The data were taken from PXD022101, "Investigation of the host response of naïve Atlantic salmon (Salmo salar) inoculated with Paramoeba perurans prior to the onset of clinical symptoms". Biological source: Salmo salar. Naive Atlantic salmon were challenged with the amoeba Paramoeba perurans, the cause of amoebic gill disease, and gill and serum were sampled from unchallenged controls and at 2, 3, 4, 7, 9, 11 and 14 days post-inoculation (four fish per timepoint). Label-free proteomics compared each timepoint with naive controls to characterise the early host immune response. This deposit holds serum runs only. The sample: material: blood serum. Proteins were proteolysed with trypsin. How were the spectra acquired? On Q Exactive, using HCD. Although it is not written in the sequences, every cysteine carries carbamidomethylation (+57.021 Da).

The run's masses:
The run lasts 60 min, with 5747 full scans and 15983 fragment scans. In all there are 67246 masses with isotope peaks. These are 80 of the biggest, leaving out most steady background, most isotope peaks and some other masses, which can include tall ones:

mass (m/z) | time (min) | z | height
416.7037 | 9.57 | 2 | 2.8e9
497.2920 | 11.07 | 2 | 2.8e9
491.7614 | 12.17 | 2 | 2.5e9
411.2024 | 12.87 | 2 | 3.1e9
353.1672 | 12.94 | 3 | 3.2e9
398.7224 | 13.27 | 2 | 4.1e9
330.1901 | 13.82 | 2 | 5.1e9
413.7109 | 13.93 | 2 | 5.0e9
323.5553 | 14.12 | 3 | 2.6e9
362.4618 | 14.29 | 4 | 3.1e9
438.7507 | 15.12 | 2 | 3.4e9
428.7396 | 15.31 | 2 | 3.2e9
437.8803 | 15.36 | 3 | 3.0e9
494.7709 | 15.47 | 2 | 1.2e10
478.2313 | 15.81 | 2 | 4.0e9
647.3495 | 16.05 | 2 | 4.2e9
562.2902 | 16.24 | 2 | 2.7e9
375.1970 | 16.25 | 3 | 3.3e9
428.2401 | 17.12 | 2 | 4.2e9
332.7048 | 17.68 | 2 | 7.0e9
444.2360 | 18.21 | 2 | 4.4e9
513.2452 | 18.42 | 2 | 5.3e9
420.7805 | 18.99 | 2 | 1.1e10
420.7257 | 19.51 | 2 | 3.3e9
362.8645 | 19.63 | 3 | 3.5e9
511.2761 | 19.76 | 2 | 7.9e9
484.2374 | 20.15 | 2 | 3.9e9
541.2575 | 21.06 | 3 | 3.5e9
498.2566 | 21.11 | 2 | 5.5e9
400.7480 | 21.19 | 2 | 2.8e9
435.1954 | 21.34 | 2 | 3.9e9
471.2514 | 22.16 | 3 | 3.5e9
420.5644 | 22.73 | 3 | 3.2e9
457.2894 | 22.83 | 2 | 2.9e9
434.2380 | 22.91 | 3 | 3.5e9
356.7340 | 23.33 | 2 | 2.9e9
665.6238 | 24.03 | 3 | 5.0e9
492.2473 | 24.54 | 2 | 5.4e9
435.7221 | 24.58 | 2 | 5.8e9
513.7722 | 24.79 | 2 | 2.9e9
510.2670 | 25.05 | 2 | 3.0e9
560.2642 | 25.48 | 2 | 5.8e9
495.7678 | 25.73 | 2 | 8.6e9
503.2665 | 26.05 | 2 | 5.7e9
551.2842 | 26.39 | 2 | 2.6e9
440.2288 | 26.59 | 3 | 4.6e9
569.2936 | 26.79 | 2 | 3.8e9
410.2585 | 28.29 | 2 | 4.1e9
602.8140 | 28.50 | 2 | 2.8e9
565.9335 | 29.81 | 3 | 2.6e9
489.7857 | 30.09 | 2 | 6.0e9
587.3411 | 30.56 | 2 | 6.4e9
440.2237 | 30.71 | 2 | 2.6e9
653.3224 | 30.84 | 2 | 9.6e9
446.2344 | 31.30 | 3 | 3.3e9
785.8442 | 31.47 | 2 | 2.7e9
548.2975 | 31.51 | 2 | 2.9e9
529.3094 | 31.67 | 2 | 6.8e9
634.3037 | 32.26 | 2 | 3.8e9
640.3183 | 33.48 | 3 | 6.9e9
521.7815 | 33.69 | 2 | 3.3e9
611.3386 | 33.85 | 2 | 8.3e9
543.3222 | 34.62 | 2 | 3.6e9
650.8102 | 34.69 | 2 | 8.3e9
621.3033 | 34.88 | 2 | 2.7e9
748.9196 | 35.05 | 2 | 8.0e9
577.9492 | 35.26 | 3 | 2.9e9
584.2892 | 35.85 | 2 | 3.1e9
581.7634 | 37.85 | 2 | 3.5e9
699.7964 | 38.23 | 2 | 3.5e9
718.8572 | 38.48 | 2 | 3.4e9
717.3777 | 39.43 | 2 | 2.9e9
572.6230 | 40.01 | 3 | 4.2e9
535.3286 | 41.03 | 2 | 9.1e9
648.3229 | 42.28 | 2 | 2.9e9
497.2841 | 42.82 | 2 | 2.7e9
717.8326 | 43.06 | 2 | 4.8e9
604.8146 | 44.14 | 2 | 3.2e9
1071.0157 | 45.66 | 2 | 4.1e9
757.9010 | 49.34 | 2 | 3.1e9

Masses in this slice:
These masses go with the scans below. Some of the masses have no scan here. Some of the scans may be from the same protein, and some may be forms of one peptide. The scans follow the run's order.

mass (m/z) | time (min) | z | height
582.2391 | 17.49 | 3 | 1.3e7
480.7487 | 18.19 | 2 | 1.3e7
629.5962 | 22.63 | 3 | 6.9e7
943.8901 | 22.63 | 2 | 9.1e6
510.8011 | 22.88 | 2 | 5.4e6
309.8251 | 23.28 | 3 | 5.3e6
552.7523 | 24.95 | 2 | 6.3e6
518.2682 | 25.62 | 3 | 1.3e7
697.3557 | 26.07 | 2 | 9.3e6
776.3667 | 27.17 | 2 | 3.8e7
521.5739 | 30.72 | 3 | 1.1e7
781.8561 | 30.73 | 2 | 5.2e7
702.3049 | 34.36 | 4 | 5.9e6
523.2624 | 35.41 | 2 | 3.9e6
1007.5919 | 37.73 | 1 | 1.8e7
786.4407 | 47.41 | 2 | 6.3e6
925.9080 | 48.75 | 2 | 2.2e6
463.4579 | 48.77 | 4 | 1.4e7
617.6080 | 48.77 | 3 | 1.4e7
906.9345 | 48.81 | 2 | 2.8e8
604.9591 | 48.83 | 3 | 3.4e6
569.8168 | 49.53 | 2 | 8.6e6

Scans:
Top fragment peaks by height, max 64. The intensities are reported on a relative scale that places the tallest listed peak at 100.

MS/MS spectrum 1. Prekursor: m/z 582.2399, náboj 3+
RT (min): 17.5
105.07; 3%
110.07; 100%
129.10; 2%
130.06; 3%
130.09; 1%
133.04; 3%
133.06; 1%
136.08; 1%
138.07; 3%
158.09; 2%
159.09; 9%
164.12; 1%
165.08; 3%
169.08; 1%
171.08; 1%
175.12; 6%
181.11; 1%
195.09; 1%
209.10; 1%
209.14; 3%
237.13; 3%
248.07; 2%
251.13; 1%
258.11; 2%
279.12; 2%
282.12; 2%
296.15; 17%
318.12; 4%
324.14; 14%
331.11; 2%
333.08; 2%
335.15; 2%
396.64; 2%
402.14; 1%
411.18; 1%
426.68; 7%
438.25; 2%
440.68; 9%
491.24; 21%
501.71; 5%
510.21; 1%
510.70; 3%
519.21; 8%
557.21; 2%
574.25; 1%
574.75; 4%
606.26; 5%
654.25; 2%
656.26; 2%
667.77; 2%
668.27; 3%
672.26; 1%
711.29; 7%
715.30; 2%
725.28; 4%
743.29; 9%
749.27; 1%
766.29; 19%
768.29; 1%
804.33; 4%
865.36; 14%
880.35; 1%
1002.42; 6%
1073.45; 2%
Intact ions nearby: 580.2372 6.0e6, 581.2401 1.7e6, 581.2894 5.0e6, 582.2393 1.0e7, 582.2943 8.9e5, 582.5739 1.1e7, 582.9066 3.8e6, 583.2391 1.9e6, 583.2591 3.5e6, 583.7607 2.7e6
Assigned peaks:
imm. H 110.07
imm. C(cam) 133.04
y1-NH3 158.09
imm. W 159.09
y1 175.12
int(AH-CO) 181.11
int(AH) 209.10
int(HV-CO) 209.14
int(HV) 237.13
int(SC) 248.07
a2 296.15
y2-NH3 318.12
b2 324.14
int(CDG) 333.08
y2 335.15
b3 411.18
b7++ 440.68
y4 491.24
y8++ 501.71
y5 606.26
b5-H2O 654.25
y11++ 667.77
y11++ isotope 668.27
b5 672.26
y12++ 711.29
a6 715.30
b6-H2O 725.28
b6 743.29
y6-NH3 749.27
y6 766.29
y13++ 804.33
y7 865.36
b7 880.35
y8 1002.42
y9 1073.45
Top candidate: HWSCTAHVCDGVCR
Estimated confidence: 0.99

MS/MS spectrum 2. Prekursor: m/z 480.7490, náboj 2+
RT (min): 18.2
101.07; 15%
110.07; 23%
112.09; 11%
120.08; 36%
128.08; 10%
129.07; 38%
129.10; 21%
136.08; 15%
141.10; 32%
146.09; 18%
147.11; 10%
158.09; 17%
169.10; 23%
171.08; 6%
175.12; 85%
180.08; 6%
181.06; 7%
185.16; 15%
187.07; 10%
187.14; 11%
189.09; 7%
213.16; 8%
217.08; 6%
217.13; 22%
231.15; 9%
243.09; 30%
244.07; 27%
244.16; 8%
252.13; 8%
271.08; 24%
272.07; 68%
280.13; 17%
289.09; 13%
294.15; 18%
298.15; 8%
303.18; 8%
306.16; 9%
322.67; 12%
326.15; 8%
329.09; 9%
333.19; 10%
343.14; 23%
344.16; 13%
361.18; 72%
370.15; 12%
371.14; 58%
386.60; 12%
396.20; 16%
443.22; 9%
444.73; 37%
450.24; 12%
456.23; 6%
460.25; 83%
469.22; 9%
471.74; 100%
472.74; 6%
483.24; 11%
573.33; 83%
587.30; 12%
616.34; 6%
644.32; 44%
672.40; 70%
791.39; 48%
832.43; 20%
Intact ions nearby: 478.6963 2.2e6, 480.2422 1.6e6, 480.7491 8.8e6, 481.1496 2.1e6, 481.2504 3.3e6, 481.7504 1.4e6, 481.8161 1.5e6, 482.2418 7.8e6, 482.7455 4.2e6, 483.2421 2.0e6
Assigned peaks:
a1 101.07
imm. R-NH3 112.09
y1-NH3 158.09
y1 175.12
int(VL-CO) 185.16
int(GE) 187.07
int(VL) 213.16
b2-H2O 271.08
b2-NH3 272.07
b2 289.09
y3-NH3 344.16
y3 361.18
b3-H2O 370.15
b3-NH3 371.14
y4-NH3 443.22
y4 460.25
precursor-H2O++ 471.74
b4-H2O 483.24
y5 573.33
y6 672.40
y7 832.43
Top candidate: QCVLVGER
Estimated confidence: 0.99

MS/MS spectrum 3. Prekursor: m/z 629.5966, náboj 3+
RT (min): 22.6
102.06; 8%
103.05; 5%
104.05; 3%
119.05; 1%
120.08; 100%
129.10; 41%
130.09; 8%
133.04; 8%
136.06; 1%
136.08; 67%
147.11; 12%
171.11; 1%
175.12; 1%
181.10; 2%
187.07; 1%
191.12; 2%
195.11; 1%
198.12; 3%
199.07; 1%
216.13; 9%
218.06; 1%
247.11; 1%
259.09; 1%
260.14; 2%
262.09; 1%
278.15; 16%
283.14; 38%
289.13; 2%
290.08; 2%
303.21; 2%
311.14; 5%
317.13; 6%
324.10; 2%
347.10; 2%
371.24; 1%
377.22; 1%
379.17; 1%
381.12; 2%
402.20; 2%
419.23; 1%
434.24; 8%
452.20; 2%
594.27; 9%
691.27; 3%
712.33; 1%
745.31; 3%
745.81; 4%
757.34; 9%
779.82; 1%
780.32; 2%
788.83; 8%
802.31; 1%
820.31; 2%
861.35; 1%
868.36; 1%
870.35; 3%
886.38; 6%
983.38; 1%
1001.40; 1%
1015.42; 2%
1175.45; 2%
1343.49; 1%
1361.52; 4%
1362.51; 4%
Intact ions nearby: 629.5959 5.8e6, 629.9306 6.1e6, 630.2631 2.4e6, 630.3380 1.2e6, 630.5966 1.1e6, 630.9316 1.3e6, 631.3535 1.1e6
Assigned peaks:
imm. E 102.06
imm. M 104.05
imm. F 120.08
y1-H2O 129.10
y1-NH3 130.09
imm. C(cam) 133.04
imm. Y 136.08
y1 147.11
int(GE) 187.07
int(SK-H2O) 198.12
int(SK) 216.13
int(CG) 218.06
int(EE) 259.09
y2-H2O 260.14
int(EC-CO) 262.09
y2 278.15
a2 283.14
int(EC) 290.08
b2 311.14
int(CGV) 317.13
int(YC) 324.10
int(GEC) 347.10
y3 377.22
y6++ 379.17
int(YCG) 381.12
int(SKGE) 402.20
y4 434.24
y5 594.27
b6 712.33
y12++ 745.31
y12++ isotope 745.81
y6 757.34
y13-H2O++ 779.82
y13-NH3++ 780.32
y13++ 788.83
y14-H2O++ 861.35
y7-H2O 868.36
y14++ 870.35
y7 886.38
b8-H2O 983.38
b8 1001.40
y8 1015.42
y9 1175.45
y11-H2O 1343.49
y11 1361.52
Top candidate: FYSKGECEEYCGVMK
Estimated confidence: 0.99

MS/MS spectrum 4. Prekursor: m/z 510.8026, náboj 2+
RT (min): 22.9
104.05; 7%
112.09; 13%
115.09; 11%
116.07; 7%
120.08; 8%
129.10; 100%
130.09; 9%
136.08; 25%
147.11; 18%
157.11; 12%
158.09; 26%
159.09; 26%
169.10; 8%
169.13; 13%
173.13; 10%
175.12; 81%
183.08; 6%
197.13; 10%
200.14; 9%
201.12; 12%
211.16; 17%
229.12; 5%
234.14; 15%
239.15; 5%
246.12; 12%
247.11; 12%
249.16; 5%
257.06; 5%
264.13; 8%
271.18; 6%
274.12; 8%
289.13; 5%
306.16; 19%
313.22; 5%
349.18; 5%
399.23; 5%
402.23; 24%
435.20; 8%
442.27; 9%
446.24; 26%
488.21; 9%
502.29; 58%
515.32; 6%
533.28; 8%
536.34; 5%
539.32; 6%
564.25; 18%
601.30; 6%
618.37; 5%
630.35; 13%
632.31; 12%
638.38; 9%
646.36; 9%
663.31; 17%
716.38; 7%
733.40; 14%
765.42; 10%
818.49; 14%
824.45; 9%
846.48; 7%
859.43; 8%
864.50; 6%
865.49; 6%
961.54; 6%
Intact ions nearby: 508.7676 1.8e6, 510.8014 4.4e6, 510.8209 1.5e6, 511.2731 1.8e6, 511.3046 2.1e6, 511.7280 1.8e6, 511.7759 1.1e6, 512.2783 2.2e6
Assigned peaks:
imm. R-NH3 112.09
imm. Y 136.08
y1-H2O 157.11
y1-NH3 158.09
y1 175.12
b2-NH3 239.15
y2-NH3 271.18
precursor-NH3++ 502.29
b4 533.28
a5 618.37
b5 646.36
b6-NH3 716.38
b6 733.40
y6 765.42
a7 818.49
b7 846.48
y7 864.50
y7 isotope 865.49
Top candidate: RVNYLSLR
Estimated confidence: 0.99

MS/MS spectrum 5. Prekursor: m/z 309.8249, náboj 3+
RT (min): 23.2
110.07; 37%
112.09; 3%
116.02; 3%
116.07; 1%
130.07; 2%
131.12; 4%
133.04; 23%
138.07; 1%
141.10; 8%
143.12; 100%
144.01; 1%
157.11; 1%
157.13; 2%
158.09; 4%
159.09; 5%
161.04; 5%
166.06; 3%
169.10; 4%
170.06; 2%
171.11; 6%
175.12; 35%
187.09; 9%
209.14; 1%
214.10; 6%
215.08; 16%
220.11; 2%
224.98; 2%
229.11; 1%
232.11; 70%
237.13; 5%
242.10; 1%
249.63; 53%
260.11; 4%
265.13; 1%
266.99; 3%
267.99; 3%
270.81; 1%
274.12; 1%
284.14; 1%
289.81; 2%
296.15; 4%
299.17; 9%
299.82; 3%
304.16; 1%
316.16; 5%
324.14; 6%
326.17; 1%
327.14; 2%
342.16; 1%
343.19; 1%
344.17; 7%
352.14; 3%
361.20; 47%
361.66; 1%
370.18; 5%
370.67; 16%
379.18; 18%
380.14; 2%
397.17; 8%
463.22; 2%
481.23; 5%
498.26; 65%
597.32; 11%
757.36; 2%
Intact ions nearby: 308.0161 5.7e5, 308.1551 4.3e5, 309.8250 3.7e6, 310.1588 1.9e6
Assigned peaks:
imm. H 110.07
imm. R-NH3 112.09
imm. C(cam) 133.04
a2 143.12
y1-H2O 157.11
y1-NH3 158.09
imm. W 159.09
b2 171.11
y1 175.12
int(VH-CO) 209.14
int(CV-CO) 232.11
int(VH) 237.13
y3++ 249.63
int(CV) 260.11
int(LC) 274.12
b5++ 284.14
int(HW-CO) 296.15
y4++ 299.17
int(HW) 324.14
y2-H2O 343.19
y2-NH3 344.17
y2 361.20
y5-NH3++ 370.67
y5++ 379.18
int(CVH) 397.17
y3-NH3 481.23
y3 498.26
y4 597.32
y5 757.36
Top candidate: GLCVHWR
Estimated confidence: 0.99

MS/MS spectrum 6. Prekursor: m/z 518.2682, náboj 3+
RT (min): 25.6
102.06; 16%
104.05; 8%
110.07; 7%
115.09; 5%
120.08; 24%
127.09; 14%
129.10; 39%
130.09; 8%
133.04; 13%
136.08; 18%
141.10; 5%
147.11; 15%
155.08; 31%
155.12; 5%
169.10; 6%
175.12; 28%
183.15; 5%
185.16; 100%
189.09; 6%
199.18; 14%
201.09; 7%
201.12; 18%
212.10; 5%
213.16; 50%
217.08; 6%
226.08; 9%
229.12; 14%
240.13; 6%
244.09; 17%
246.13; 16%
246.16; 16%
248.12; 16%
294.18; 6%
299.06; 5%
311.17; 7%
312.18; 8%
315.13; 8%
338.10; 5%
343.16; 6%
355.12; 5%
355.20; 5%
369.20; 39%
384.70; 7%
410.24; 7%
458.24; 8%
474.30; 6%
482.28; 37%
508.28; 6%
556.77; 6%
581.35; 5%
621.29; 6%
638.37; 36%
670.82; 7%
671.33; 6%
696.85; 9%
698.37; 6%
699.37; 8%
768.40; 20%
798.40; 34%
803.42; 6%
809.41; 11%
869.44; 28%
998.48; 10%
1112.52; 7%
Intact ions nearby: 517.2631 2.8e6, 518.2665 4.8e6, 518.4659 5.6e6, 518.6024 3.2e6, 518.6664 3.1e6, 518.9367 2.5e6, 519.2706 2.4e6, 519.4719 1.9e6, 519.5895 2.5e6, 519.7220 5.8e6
Assigned peaks:
imm. E 102.06
imm. H 110.07
imm. C(cam) 133.04
y1 175.12
a2 185.16
int(EA) 201.09
int(VE-CO) 201.12
b2 213.16
int(EN-H2O) 226.08
int(VE) 229.12
int(EN) 244.09
y2 312.18
int(NEA) 315.13
int(VEN) 343.16
y3 369.20
y4 482.28
y10++ 556.77
y5 581.35
y11++ 621.29
y6 638.37
y12++ 670.82
y7 798.40
y8 869.44
y9 998.48
y10 1112.52
Top candidate: VLVENEACGVIGHR
Estimated confidence: 0.99

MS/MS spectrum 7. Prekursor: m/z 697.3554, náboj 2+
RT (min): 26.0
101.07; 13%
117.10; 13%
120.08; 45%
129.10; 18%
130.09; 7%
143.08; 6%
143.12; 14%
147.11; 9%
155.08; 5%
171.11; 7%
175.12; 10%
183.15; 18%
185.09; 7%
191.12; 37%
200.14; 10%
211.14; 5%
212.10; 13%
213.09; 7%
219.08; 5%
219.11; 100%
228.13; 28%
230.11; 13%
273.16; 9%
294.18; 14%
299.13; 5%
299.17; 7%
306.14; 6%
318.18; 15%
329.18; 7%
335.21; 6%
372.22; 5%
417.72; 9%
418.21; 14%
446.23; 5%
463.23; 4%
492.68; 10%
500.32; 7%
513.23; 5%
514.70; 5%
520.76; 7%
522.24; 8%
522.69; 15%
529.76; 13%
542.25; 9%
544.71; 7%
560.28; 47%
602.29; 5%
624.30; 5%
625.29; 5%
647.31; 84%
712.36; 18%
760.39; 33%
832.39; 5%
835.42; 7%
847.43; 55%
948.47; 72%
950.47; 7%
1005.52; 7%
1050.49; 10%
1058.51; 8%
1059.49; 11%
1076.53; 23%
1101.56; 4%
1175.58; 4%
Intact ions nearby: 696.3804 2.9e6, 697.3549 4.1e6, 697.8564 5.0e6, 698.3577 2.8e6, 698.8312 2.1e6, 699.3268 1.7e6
Assigned peaks:
imm. Q 101.07
imm. F 120.08
int(AV-CO) 143.12
int(AV) 171.11
y1 175.12
int(SP) 185.09
a2 191.12
int(VQ-CO) 200.14
int(QT-H2O) 212.10
b2 219.11
int(VQ) 228.13
int(QT) 230.11
int(AVQ) 299.17
b3 318.18
int(VQT) 329.18
b4 446.23
y5 463.23
y11-H2O++ 529.76
y6 560.28
y7 647.31
y8 760.39
y9 847.43
y10 948.47
y11 1076.53
Top candidate: FAVQTSISPSSGGR
Estimated confidence: 0.99

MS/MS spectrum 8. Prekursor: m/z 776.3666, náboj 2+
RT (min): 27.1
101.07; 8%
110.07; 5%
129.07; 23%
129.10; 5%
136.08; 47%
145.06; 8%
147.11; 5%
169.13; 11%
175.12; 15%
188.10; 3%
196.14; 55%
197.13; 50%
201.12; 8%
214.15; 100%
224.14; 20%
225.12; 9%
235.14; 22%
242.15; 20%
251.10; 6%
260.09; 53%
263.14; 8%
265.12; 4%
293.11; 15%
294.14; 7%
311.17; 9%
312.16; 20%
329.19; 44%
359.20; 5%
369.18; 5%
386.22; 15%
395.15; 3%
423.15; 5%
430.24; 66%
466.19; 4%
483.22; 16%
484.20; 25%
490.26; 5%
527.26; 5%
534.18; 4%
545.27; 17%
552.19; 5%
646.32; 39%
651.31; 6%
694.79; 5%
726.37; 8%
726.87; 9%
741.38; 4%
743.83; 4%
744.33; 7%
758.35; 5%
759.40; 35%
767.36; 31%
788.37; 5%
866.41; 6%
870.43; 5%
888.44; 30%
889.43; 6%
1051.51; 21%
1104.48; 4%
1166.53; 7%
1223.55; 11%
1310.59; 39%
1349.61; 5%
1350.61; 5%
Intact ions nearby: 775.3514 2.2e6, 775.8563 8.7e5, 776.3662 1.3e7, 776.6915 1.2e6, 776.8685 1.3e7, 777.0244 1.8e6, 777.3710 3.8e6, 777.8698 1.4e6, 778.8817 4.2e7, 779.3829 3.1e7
Assigned peaks:
a1 101.07
imm. Y 136.08
int(SG) 145.06
y1 175.12
int(IS) 201.12
a2 214.15
b2-H2O 224.14
b2-NH3 225.12
b2 242.15
int(SGD) 260.09
int(YE-CO) 265.12
int(YE) 293.11
b3-H2O 311.17
b3-NH3 312.16
y3 329.19
b4-NH3 369.18
int(SGDY) 423.15
y4 430.24
b5-H2O 483.22
b5-NH3 484.20
y5-H2O 527.26
y5 545.27
y6 646.32
y7-H2O 741.38
y7 759.40
precursor-H2O++ 767.36
y8-H2O 870.43
y8 888.44
y9 1051.51
b10-H2O 1104.48
y10 1166.53
b11 1223.55
y12 1310.59
Top candidate: QISGDYELTDTPGR
Estimated confidence: 0.99

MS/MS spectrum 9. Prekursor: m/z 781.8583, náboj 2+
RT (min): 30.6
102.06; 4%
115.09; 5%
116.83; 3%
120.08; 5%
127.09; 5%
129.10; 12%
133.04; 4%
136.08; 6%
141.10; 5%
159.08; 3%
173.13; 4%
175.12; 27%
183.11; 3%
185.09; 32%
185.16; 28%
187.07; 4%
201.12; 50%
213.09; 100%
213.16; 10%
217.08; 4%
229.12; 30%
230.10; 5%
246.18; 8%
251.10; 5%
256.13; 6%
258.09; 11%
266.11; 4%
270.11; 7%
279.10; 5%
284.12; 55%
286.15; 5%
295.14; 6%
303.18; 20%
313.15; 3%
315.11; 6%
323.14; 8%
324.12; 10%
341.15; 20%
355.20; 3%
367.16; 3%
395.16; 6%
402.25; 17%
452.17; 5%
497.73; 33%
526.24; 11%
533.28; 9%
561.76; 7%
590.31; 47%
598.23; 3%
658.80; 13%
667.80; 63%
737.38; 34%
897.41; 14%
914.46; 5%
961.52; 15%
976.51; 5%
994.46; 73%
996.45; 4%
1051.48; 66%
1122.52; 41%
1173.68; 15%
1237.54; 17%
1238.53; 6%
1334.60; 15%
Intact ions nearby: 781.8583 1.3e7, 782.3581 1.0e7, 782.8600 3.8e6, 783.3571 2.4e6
Assigned peaks:
imm. E 102.06
imm. F 120.08
imm. C(cam) 133.04
int(DA-CO) 159.08
y1 175.12
int(PD-CO) 185.09
int(DA) 187.07
a2 201.12
int(PD) 213.09
b2 229.12
int(PC-CO) 230.10
int(PC) 258.09
int(PDA) 284.12
y2-NH3 286.15
y2 303.18
int(GPC) 315.11
int(PDAG) 341.15
y3 402.25
y8++ 497.73
y9++ 526.24
y4 533.28
y10++ 561.76
y5 590.31
int(PDAGPC) 598.23
y12-H2O++ 658.80
y12++ 667.80
y6 737.38
y7 897.41
y8 994.46
y9 1051.48
y10 1122.52
y11 1237.54
y12 1334.60
Top candidate: VEPDAGPCFGMVQR
Estimated confidence: 0.99

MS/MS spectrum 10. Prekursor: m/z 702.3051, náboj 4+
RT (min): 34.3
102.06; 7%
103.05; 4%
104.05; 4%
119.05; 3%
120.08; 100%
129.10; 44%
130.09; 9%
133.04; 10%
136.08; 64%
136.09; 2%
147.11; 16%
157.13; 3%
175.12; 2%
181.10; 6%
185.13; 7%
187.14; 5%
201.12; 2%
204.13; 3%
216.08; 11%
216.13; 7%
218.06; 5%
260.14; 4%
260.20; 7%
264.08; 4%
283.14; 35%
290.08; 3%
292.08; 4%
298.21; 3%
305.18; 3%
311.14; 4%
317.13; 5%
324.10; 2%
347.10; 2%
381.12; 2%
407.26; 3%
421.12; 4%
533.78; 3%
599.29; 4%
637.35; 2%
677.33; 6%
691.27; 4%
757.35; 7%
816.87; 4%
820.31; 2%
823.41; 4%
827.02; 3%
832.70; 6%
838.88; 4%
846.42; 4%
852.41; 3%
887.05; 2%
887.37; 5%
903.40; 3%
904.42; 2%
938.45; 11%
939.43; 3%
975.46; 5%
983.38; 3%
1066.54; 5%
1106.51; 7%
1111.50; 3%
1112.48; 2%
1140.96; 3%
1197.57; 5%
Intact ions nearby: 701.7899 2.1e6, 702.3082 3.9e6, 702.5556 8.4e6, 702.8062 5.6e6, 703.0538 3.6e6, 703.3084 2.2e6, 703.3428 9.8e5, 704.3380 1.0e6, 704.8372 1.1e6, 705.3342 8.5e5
Against scan 3, this peptide measures about 919.42 Da heavier. The peaks in common include scan 3's b2 and y1. Shifted by that mass, divided by the ion's charge: scan 3's y2 to 1197.57 (y10 here), y6++ to 838.88 (y14++ here).
Assigned peaks:
imm. E 102.06
imm. M 104.05
imm. F 120.08
y1-H2O 129.10
y1-NH3 130.09
imm. C(cam) 133.04
imm. Y 136.08
y1 147.11
y3++ 204.13
int(SK) 216.13
int(CG) 218.06
y4-NH3++ 260.14
y2 260.20
a2 283.14
int(EC) 290.08
b2 311.14
int(CGV) 317.13
int(YC) 324.10
int(GEC) 347.10
int(YCG) 381.12
y3 407.26
y9++ 533.78
y10++ 599.29
y5 637.35
y12++ 677.33
y13++ 757.35
y7 823.41
y21+++ 832.70
y14++ 838.88
y22+++ 887.05
b22+++ 887.37
y15++ 903.40
y8 938.45
b8-H2O 983.38
y9 1066.54
y18++ 1112.48
y19++ 1140.96
y10 1197.57
Top candidate: FYSKGECEEYCGVMKDGETEFLK
Estimated confidence: 0.99

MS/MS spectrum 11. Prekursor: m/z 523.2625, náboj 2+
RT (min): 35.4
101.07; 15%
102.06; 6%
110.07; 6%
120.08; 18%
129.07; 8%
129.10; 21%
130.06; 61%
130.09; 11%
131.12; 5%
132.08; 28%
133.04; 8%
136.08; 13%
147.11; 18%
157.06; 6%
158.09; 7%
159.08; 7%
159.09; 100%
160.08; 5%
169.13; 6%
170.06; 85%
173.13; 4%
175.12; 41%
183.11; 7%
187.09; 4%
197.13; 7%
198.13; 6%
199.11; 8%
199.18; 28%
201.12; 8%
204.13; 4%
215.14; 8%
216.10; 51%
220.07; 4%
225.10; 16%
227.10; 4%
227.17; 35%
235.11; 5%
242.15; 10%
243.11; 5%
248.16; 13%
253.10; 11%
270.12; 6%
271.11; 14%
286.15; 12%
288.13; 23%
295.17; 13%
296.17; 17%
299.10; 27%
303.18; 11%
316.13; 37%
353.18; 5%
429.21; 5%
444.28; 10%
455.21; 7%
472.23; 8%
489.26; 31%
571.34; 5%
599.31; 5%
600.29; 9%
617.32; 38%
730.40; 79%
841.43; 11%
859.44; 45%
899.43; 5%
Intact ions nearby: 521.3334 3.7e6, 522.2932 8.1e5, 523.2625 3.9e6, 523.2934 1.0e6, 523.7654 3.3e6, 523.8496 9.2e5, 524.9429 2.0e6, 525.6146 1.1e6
Assigned peaks:
imm. Q 101.07
imm. E 102.06
y1-NH3 158.09
imm. W 159.09
y1 175.12
int(IQ) 242.15
y2-NH3 286.15
a2 288.13
y2 303.18
b2 316.13
b3 429.21
y3-NH3 472.23
y3 489.26
y4-H2O 599.31
y4-NH3 600.29
y4 617.32
y5 730.40
y6-H2O 841.43
y6 859.44
Top candidate: WEIQWQR
Estimated confidence: 0.99

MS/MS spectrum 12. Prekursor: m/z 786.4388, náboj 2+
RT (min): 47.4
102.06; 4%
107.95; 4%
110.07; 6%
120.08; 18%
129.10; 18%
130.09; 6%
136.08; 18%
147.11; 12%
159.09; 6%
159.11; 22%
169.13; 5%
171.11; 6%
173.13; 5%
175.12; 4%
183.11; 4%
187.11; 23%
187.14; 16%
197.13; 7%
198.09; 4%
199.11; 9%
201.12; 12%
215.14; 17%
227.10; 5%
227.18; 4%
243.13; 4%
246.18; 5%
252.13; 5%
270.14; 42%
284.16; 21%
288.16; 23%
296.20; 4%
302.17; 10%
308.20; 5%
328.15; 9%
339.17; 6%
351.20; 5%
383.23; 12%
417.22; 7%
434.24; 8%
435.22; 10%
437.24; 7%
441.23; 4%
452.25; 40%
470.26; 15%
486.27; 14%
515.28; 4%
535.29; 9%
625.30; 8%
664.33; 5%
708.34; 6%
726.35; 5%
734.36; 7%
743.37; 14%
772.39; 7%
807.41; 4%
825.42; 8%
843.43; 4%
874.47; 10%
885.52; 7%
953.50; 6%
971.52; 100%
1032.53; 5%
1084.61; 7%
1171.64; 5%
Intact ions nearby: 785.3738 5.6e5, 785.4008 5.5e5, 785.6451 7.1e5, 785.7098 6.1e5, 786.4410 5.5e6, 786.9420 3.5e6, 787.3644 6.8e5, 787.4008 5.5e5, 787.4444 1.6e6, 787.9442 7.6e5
Assigned peaks:
imm. E 102.06
y1-H2O 129.10
y1-NH3 130.09
y1 147.11
a2 159.11
int(VT-CO) 173.13
int(VT-H2O) 183.11
b2 187.11
int(TL-CO) 187.14
int(TL-H2O) 197.13
int(VT) 201.12
int(TL) 215.14
int(LE) 243.13
y2 246.18
b3-H2O 270.14
int(TLS-H2O) 284.16
b3 288.16
int(TLS) 302.17
int(LPP) 308.20
b4-H2O 383.23
int(PPLE) 437.24
b5-H2O 470.26
y9++ 486.27
y5 535.29
int(PPLEGM) 625.30
y6 664.33
y8 874.47
y9-H2O 953.50
y9 971.52
y10 1084.61
y11 1171.64
Top candidate: SVTLSLPPLEGMTVK
Estimated confidence: 0.99

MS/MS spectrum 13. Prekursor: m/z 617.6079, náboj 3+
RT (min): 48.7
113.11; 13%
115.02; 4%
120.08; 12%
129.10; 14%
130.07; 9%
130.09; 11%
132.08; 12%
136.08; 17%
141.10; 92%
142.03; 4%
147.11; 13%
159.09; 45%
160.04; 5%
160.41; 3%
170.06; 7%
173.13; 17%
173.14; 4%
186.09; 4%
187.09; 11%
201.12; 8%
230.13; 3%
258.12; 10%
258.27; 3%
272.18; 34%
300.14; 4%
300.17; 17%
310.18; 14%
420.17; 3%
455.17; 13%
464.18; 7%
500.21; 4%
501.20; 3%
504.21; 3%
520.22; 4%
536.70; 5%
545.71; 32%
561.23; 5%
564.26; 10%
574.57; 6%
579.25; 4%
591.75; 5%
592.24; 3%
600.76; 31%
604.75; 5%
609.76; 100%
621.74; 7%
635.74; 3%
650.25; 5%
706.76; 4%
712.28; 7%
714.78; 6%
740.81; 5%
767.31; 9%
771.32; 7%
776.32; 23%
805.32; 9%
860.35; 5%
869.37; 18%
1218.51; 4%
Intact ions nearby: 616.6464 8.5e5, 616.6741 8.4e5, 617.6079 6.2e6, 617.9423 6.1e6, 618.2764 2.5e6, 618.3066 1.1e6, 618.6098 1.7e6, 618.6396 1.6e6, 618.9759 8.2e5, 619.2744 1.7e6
Assigned peaks:
imm. F 120.08
y1-H2O 129.10
y1-NH3 130.09
imm. Y 136.08
y1 147.11
imm. W 159.09
int(WA-CO) 230.13
int(WA) 258.12
a2 272.18
b2 300.17
y2 310.18
y8++ 504.21
int(WAFD) 520.22
y9++ 561.23
y10-H2O++ 600.76
y10++ 609.76
y12++ 740.81
y13-H2O++ 767.31
y13++ 776.32
y14-H2O++ 860.35
y14++ 869.37
y10 1218.51
Top candidate: IWAFDPNSGLCLEYK with a calcium ion in place of two protons (+37.947 Da) (unlocalised)
Estimated confidence: 0.90

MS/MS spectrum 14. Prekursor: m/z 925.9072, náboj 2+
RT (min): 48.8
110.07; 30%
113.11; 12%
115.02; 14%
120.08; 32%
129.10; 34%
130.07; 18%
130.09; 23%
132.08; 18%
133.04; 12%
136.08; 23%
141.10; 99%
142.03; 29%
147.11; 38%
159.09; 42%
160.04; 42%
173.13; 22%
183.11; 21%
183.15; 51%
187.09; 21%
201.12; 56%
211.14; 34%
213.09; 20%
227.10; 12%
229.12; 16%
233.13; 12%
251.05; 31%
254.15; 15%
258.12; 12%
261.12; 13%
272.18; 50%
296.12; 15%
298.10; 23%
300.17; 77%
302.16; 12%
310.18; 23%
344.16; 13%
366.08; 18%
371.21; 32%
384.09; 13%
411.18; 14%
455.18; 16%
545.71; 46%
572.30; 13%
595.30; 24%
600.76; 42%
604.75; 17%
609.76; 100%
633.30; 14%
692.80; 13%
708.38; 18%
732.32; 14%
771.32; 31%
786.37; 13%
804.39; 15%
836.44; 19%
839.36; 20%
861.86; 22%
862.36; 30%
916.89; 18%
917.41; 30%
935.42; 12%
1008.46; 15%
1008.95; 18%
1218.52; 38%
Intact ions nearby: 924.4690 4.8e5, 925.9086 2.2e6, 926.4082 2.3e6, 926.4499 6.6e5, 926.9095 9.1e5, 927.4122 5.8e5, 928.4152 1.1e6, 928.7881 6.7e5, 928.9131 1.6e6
Assigned peaks:
imm. F 120.08
y1-H2O 129.10
y1-NH3 130.09
imm. C(cam) 133.04
imm. Y 136.08
y1 147.11
imm. W 159.09
a2 272.18
b2 300.17
y2 310.18
b3 371.21
y10-H2O++ 600.76
y10++ 609.76
b5 633.30
y10 1218.52
Top candidate: IWAFDPNSGLCLEYK, carrying a calcium ion in place of two protons (+37.947 Da) at an undetermined site
Estimated confidence: 0.40

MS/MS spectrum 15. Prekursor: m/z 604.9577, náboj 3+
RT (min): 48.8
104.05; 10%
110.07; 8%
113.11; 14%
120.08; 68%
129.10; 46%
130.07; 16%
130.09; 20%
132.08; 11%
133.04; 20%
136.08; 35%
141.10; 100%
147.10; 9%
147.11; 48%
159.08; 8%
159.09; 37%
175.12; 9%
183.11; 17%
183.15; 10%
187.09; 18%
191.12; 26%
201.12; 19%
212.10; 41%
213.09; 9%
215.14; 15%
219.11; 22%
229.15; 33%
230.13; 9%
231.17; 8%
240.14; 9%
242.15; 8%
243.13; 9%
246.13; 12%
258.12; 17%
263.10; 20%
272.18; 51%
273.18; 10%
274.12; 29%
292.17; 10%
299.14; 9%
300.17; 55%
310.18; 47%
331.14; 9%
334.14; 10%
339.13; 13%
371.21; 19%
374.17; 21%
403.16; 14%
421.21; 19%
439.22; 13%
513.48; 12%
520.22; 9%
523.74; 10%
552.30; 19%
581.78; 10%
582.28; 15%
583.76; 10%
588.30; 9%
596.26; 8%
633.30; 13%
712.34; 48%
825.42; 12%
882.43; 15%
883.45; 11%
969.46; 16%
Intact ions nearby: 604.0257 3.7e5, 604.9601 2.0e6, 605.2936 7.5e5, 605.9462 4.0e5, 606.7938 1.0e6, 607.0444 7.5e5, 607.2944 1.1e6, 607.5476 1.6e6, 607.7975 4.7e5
Compared with scan 13, this peptide measures about 37.95 Da lighter. The peaks in common include that scan's b2, y1 and y2.
Assigned peaks:
imm. F 120.08
y1-H2O 129.10
y1-NH3 130.09
imm. C(cam) 133.04
imm. Y 136.08
y1 147.11
imm. W 159.09
int(AF-CO) 191.12
int(PN) 212.10
int(DP) 213.09
int(LE-CO) 215.14
int(AF) 219.11
int(WA-CO) 230.13
int(LE) 243.13
int(LC-CO) 246.13
int(WA) 258.12
int(FD) 263.10
a2 272.18
int(LC) 274.12
y2-H2O 292.17
int(PNS) 299.14
b2 300.17
y2 310.18
int(GLC) 331.14
int(AFD) 334.14
b3 371.21
int(CLE) 403.16
y3-H2O 421.21
y3 439.22
y4 552.30
y10-H2O++ 581.78
y10-NH3++ 582.28
b5 633.30
y5 712.34
y6 825.42
y7 882.43
y8 969.46
Top candidate: IWAFDPNSGLCLEYK
Estimated confidence: 0.99

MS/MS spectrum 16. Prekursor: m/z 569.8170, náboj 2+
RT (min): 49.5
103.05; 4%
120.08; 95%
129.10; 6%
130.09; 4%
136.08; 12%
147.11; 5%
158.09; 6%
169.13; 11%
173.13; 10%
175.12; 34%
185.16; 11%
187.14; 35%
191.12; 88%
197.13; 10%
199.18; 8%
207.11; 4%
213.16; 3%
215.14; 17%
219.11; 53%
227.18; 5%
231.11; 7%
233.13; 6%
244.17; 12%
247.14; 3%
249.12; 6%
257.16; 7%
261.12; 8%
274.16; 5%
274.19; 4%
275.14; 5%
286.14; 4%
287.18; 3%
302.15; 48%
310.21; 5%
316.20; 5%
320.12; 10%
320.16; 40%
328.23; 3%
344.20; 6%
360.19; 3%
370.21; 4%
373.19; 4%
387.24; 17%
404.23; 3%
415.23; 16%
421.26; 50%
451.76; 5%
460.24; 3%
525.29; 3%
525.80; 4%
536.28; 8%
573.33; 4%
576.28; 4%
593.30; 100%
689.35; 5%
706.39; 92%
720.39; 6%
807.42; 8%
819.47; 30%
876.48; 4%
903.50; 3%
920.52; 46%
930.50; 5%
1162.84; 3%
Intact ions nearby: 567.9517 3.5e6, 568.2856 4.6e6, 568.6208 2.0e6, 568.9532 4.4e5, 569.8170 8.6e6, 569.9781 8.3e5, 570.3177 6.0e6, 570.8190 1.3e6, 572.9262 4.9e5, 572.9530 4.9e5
Assigned peaks:
imm. F 120.08
y1-NH3 158.09
y1 175.12
int(TL-CO) 187.14
a2 191.12
int(TL-H2O) 197.13
int(LL-CO) 199.18
int(TL) 215.14
b2 219.11
int(LL) 227.18
int(FT-H2O) 231.11
int(FV) 247.14
int(FT) 249.12
y2-NH3 257.16
y2 274.19
int(LGD) 286.14
b3-H2O 302.15
int(TLL-H2O) 310.21
int(GDF) 320.12
b3 320.16
int(TLL) 328.23
y3-NH3 404.23
b4-H2O 415.23
y3 421.26
y8-H2O++ 451.76
y9-H2O++ 525.29
y4 536.28
y5-NH3 576.28
y5 593.30
y6 706.39
y7 819.47
y8-NH3 903.50
y8 920.52
Top candidate: AFTLLGDFVR
Estimated confidence: 0.99

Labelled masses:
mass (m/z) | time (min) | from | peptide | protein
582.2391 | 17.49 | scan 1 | HWSCTAHVCDGVCR | vwf
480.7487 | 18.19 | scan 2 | QCVLVGER | vwf
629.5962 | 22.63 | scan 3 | FYSKGECEEYCGVMK | AMBP
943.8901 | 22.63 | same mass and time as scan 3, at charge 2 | FYSKGECEEYCGVMK | AMBP
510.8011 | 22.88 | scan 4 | RVNYLSLR | vwf
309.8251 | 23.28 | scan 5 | GLCVHWR | vwf
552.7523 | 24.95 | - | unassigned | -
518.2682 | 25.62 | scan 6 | VLVENEACGVIGHR | vwf
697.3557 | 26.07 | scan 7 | FAVQTSISPSSGGR | vwf
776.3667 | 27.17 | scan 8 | QISGDYELTDTPGR | AMBP
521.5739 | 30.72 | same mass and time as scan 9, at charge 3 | VEPDAGPCFGMVQR | AMBP
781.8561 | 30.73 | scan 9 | VEPDAGPCFGMVQR | AMBP
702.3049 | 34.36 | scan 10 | FYSKGECEEYCGVMKDGETEFLK | AMBP
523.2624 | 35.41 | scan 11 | WEIQWQR | vwf
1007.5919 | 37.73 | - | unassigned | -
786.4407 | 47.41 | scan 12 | SVTLSLPPLEGMTVK | vwf
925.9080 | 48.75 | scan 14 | IWAFDPNSGLCLEYK and a calcium ion in place of two protons (+37.947 Da), position not fixed by the fragments (only a guess) | AMBP, if the peptide is right
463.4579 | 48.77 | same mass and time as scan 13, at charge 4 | IWAFDPNSGLCLEYK + a calcium ion in place of two protons (+37.947 Da) (site open) | AMBP
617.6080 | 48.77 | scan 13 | IWAFDPNSGLCLEYK + a calcium ion in place of two protons (+37.947 Da) (site open) | AMBP
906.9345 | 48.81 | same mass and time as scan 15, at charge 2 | IWAFDPNSGLCLEYK | AMBP
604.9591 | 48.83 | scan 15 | IWAFDPNSGLCLEYK | AMBP
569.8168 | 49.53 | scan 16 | AFTLLGDFVR | vwf

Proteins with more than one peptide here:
- Scans 1, 2, 4, 5, 6, 7, 11, 12 and 16: 9 peptides of von Willebrand factor (vwf, A0ABM3CDC4). These scans cover residues 64-73, 442-456, 854-867, 906-919, 1583-1589, 1834-1847, 2156-2163, 2252-2258 and 2610-2617 of its 2891 residues.
- Scans 3, 8, 9, 10, 13 and 15: 5 peptides of Protein AMBP (AMBP, B5XD04). These scans cover residues 92-105, 239-252, 308-322 and 333-355 of its 357 residues. Scan 14 may belong here too.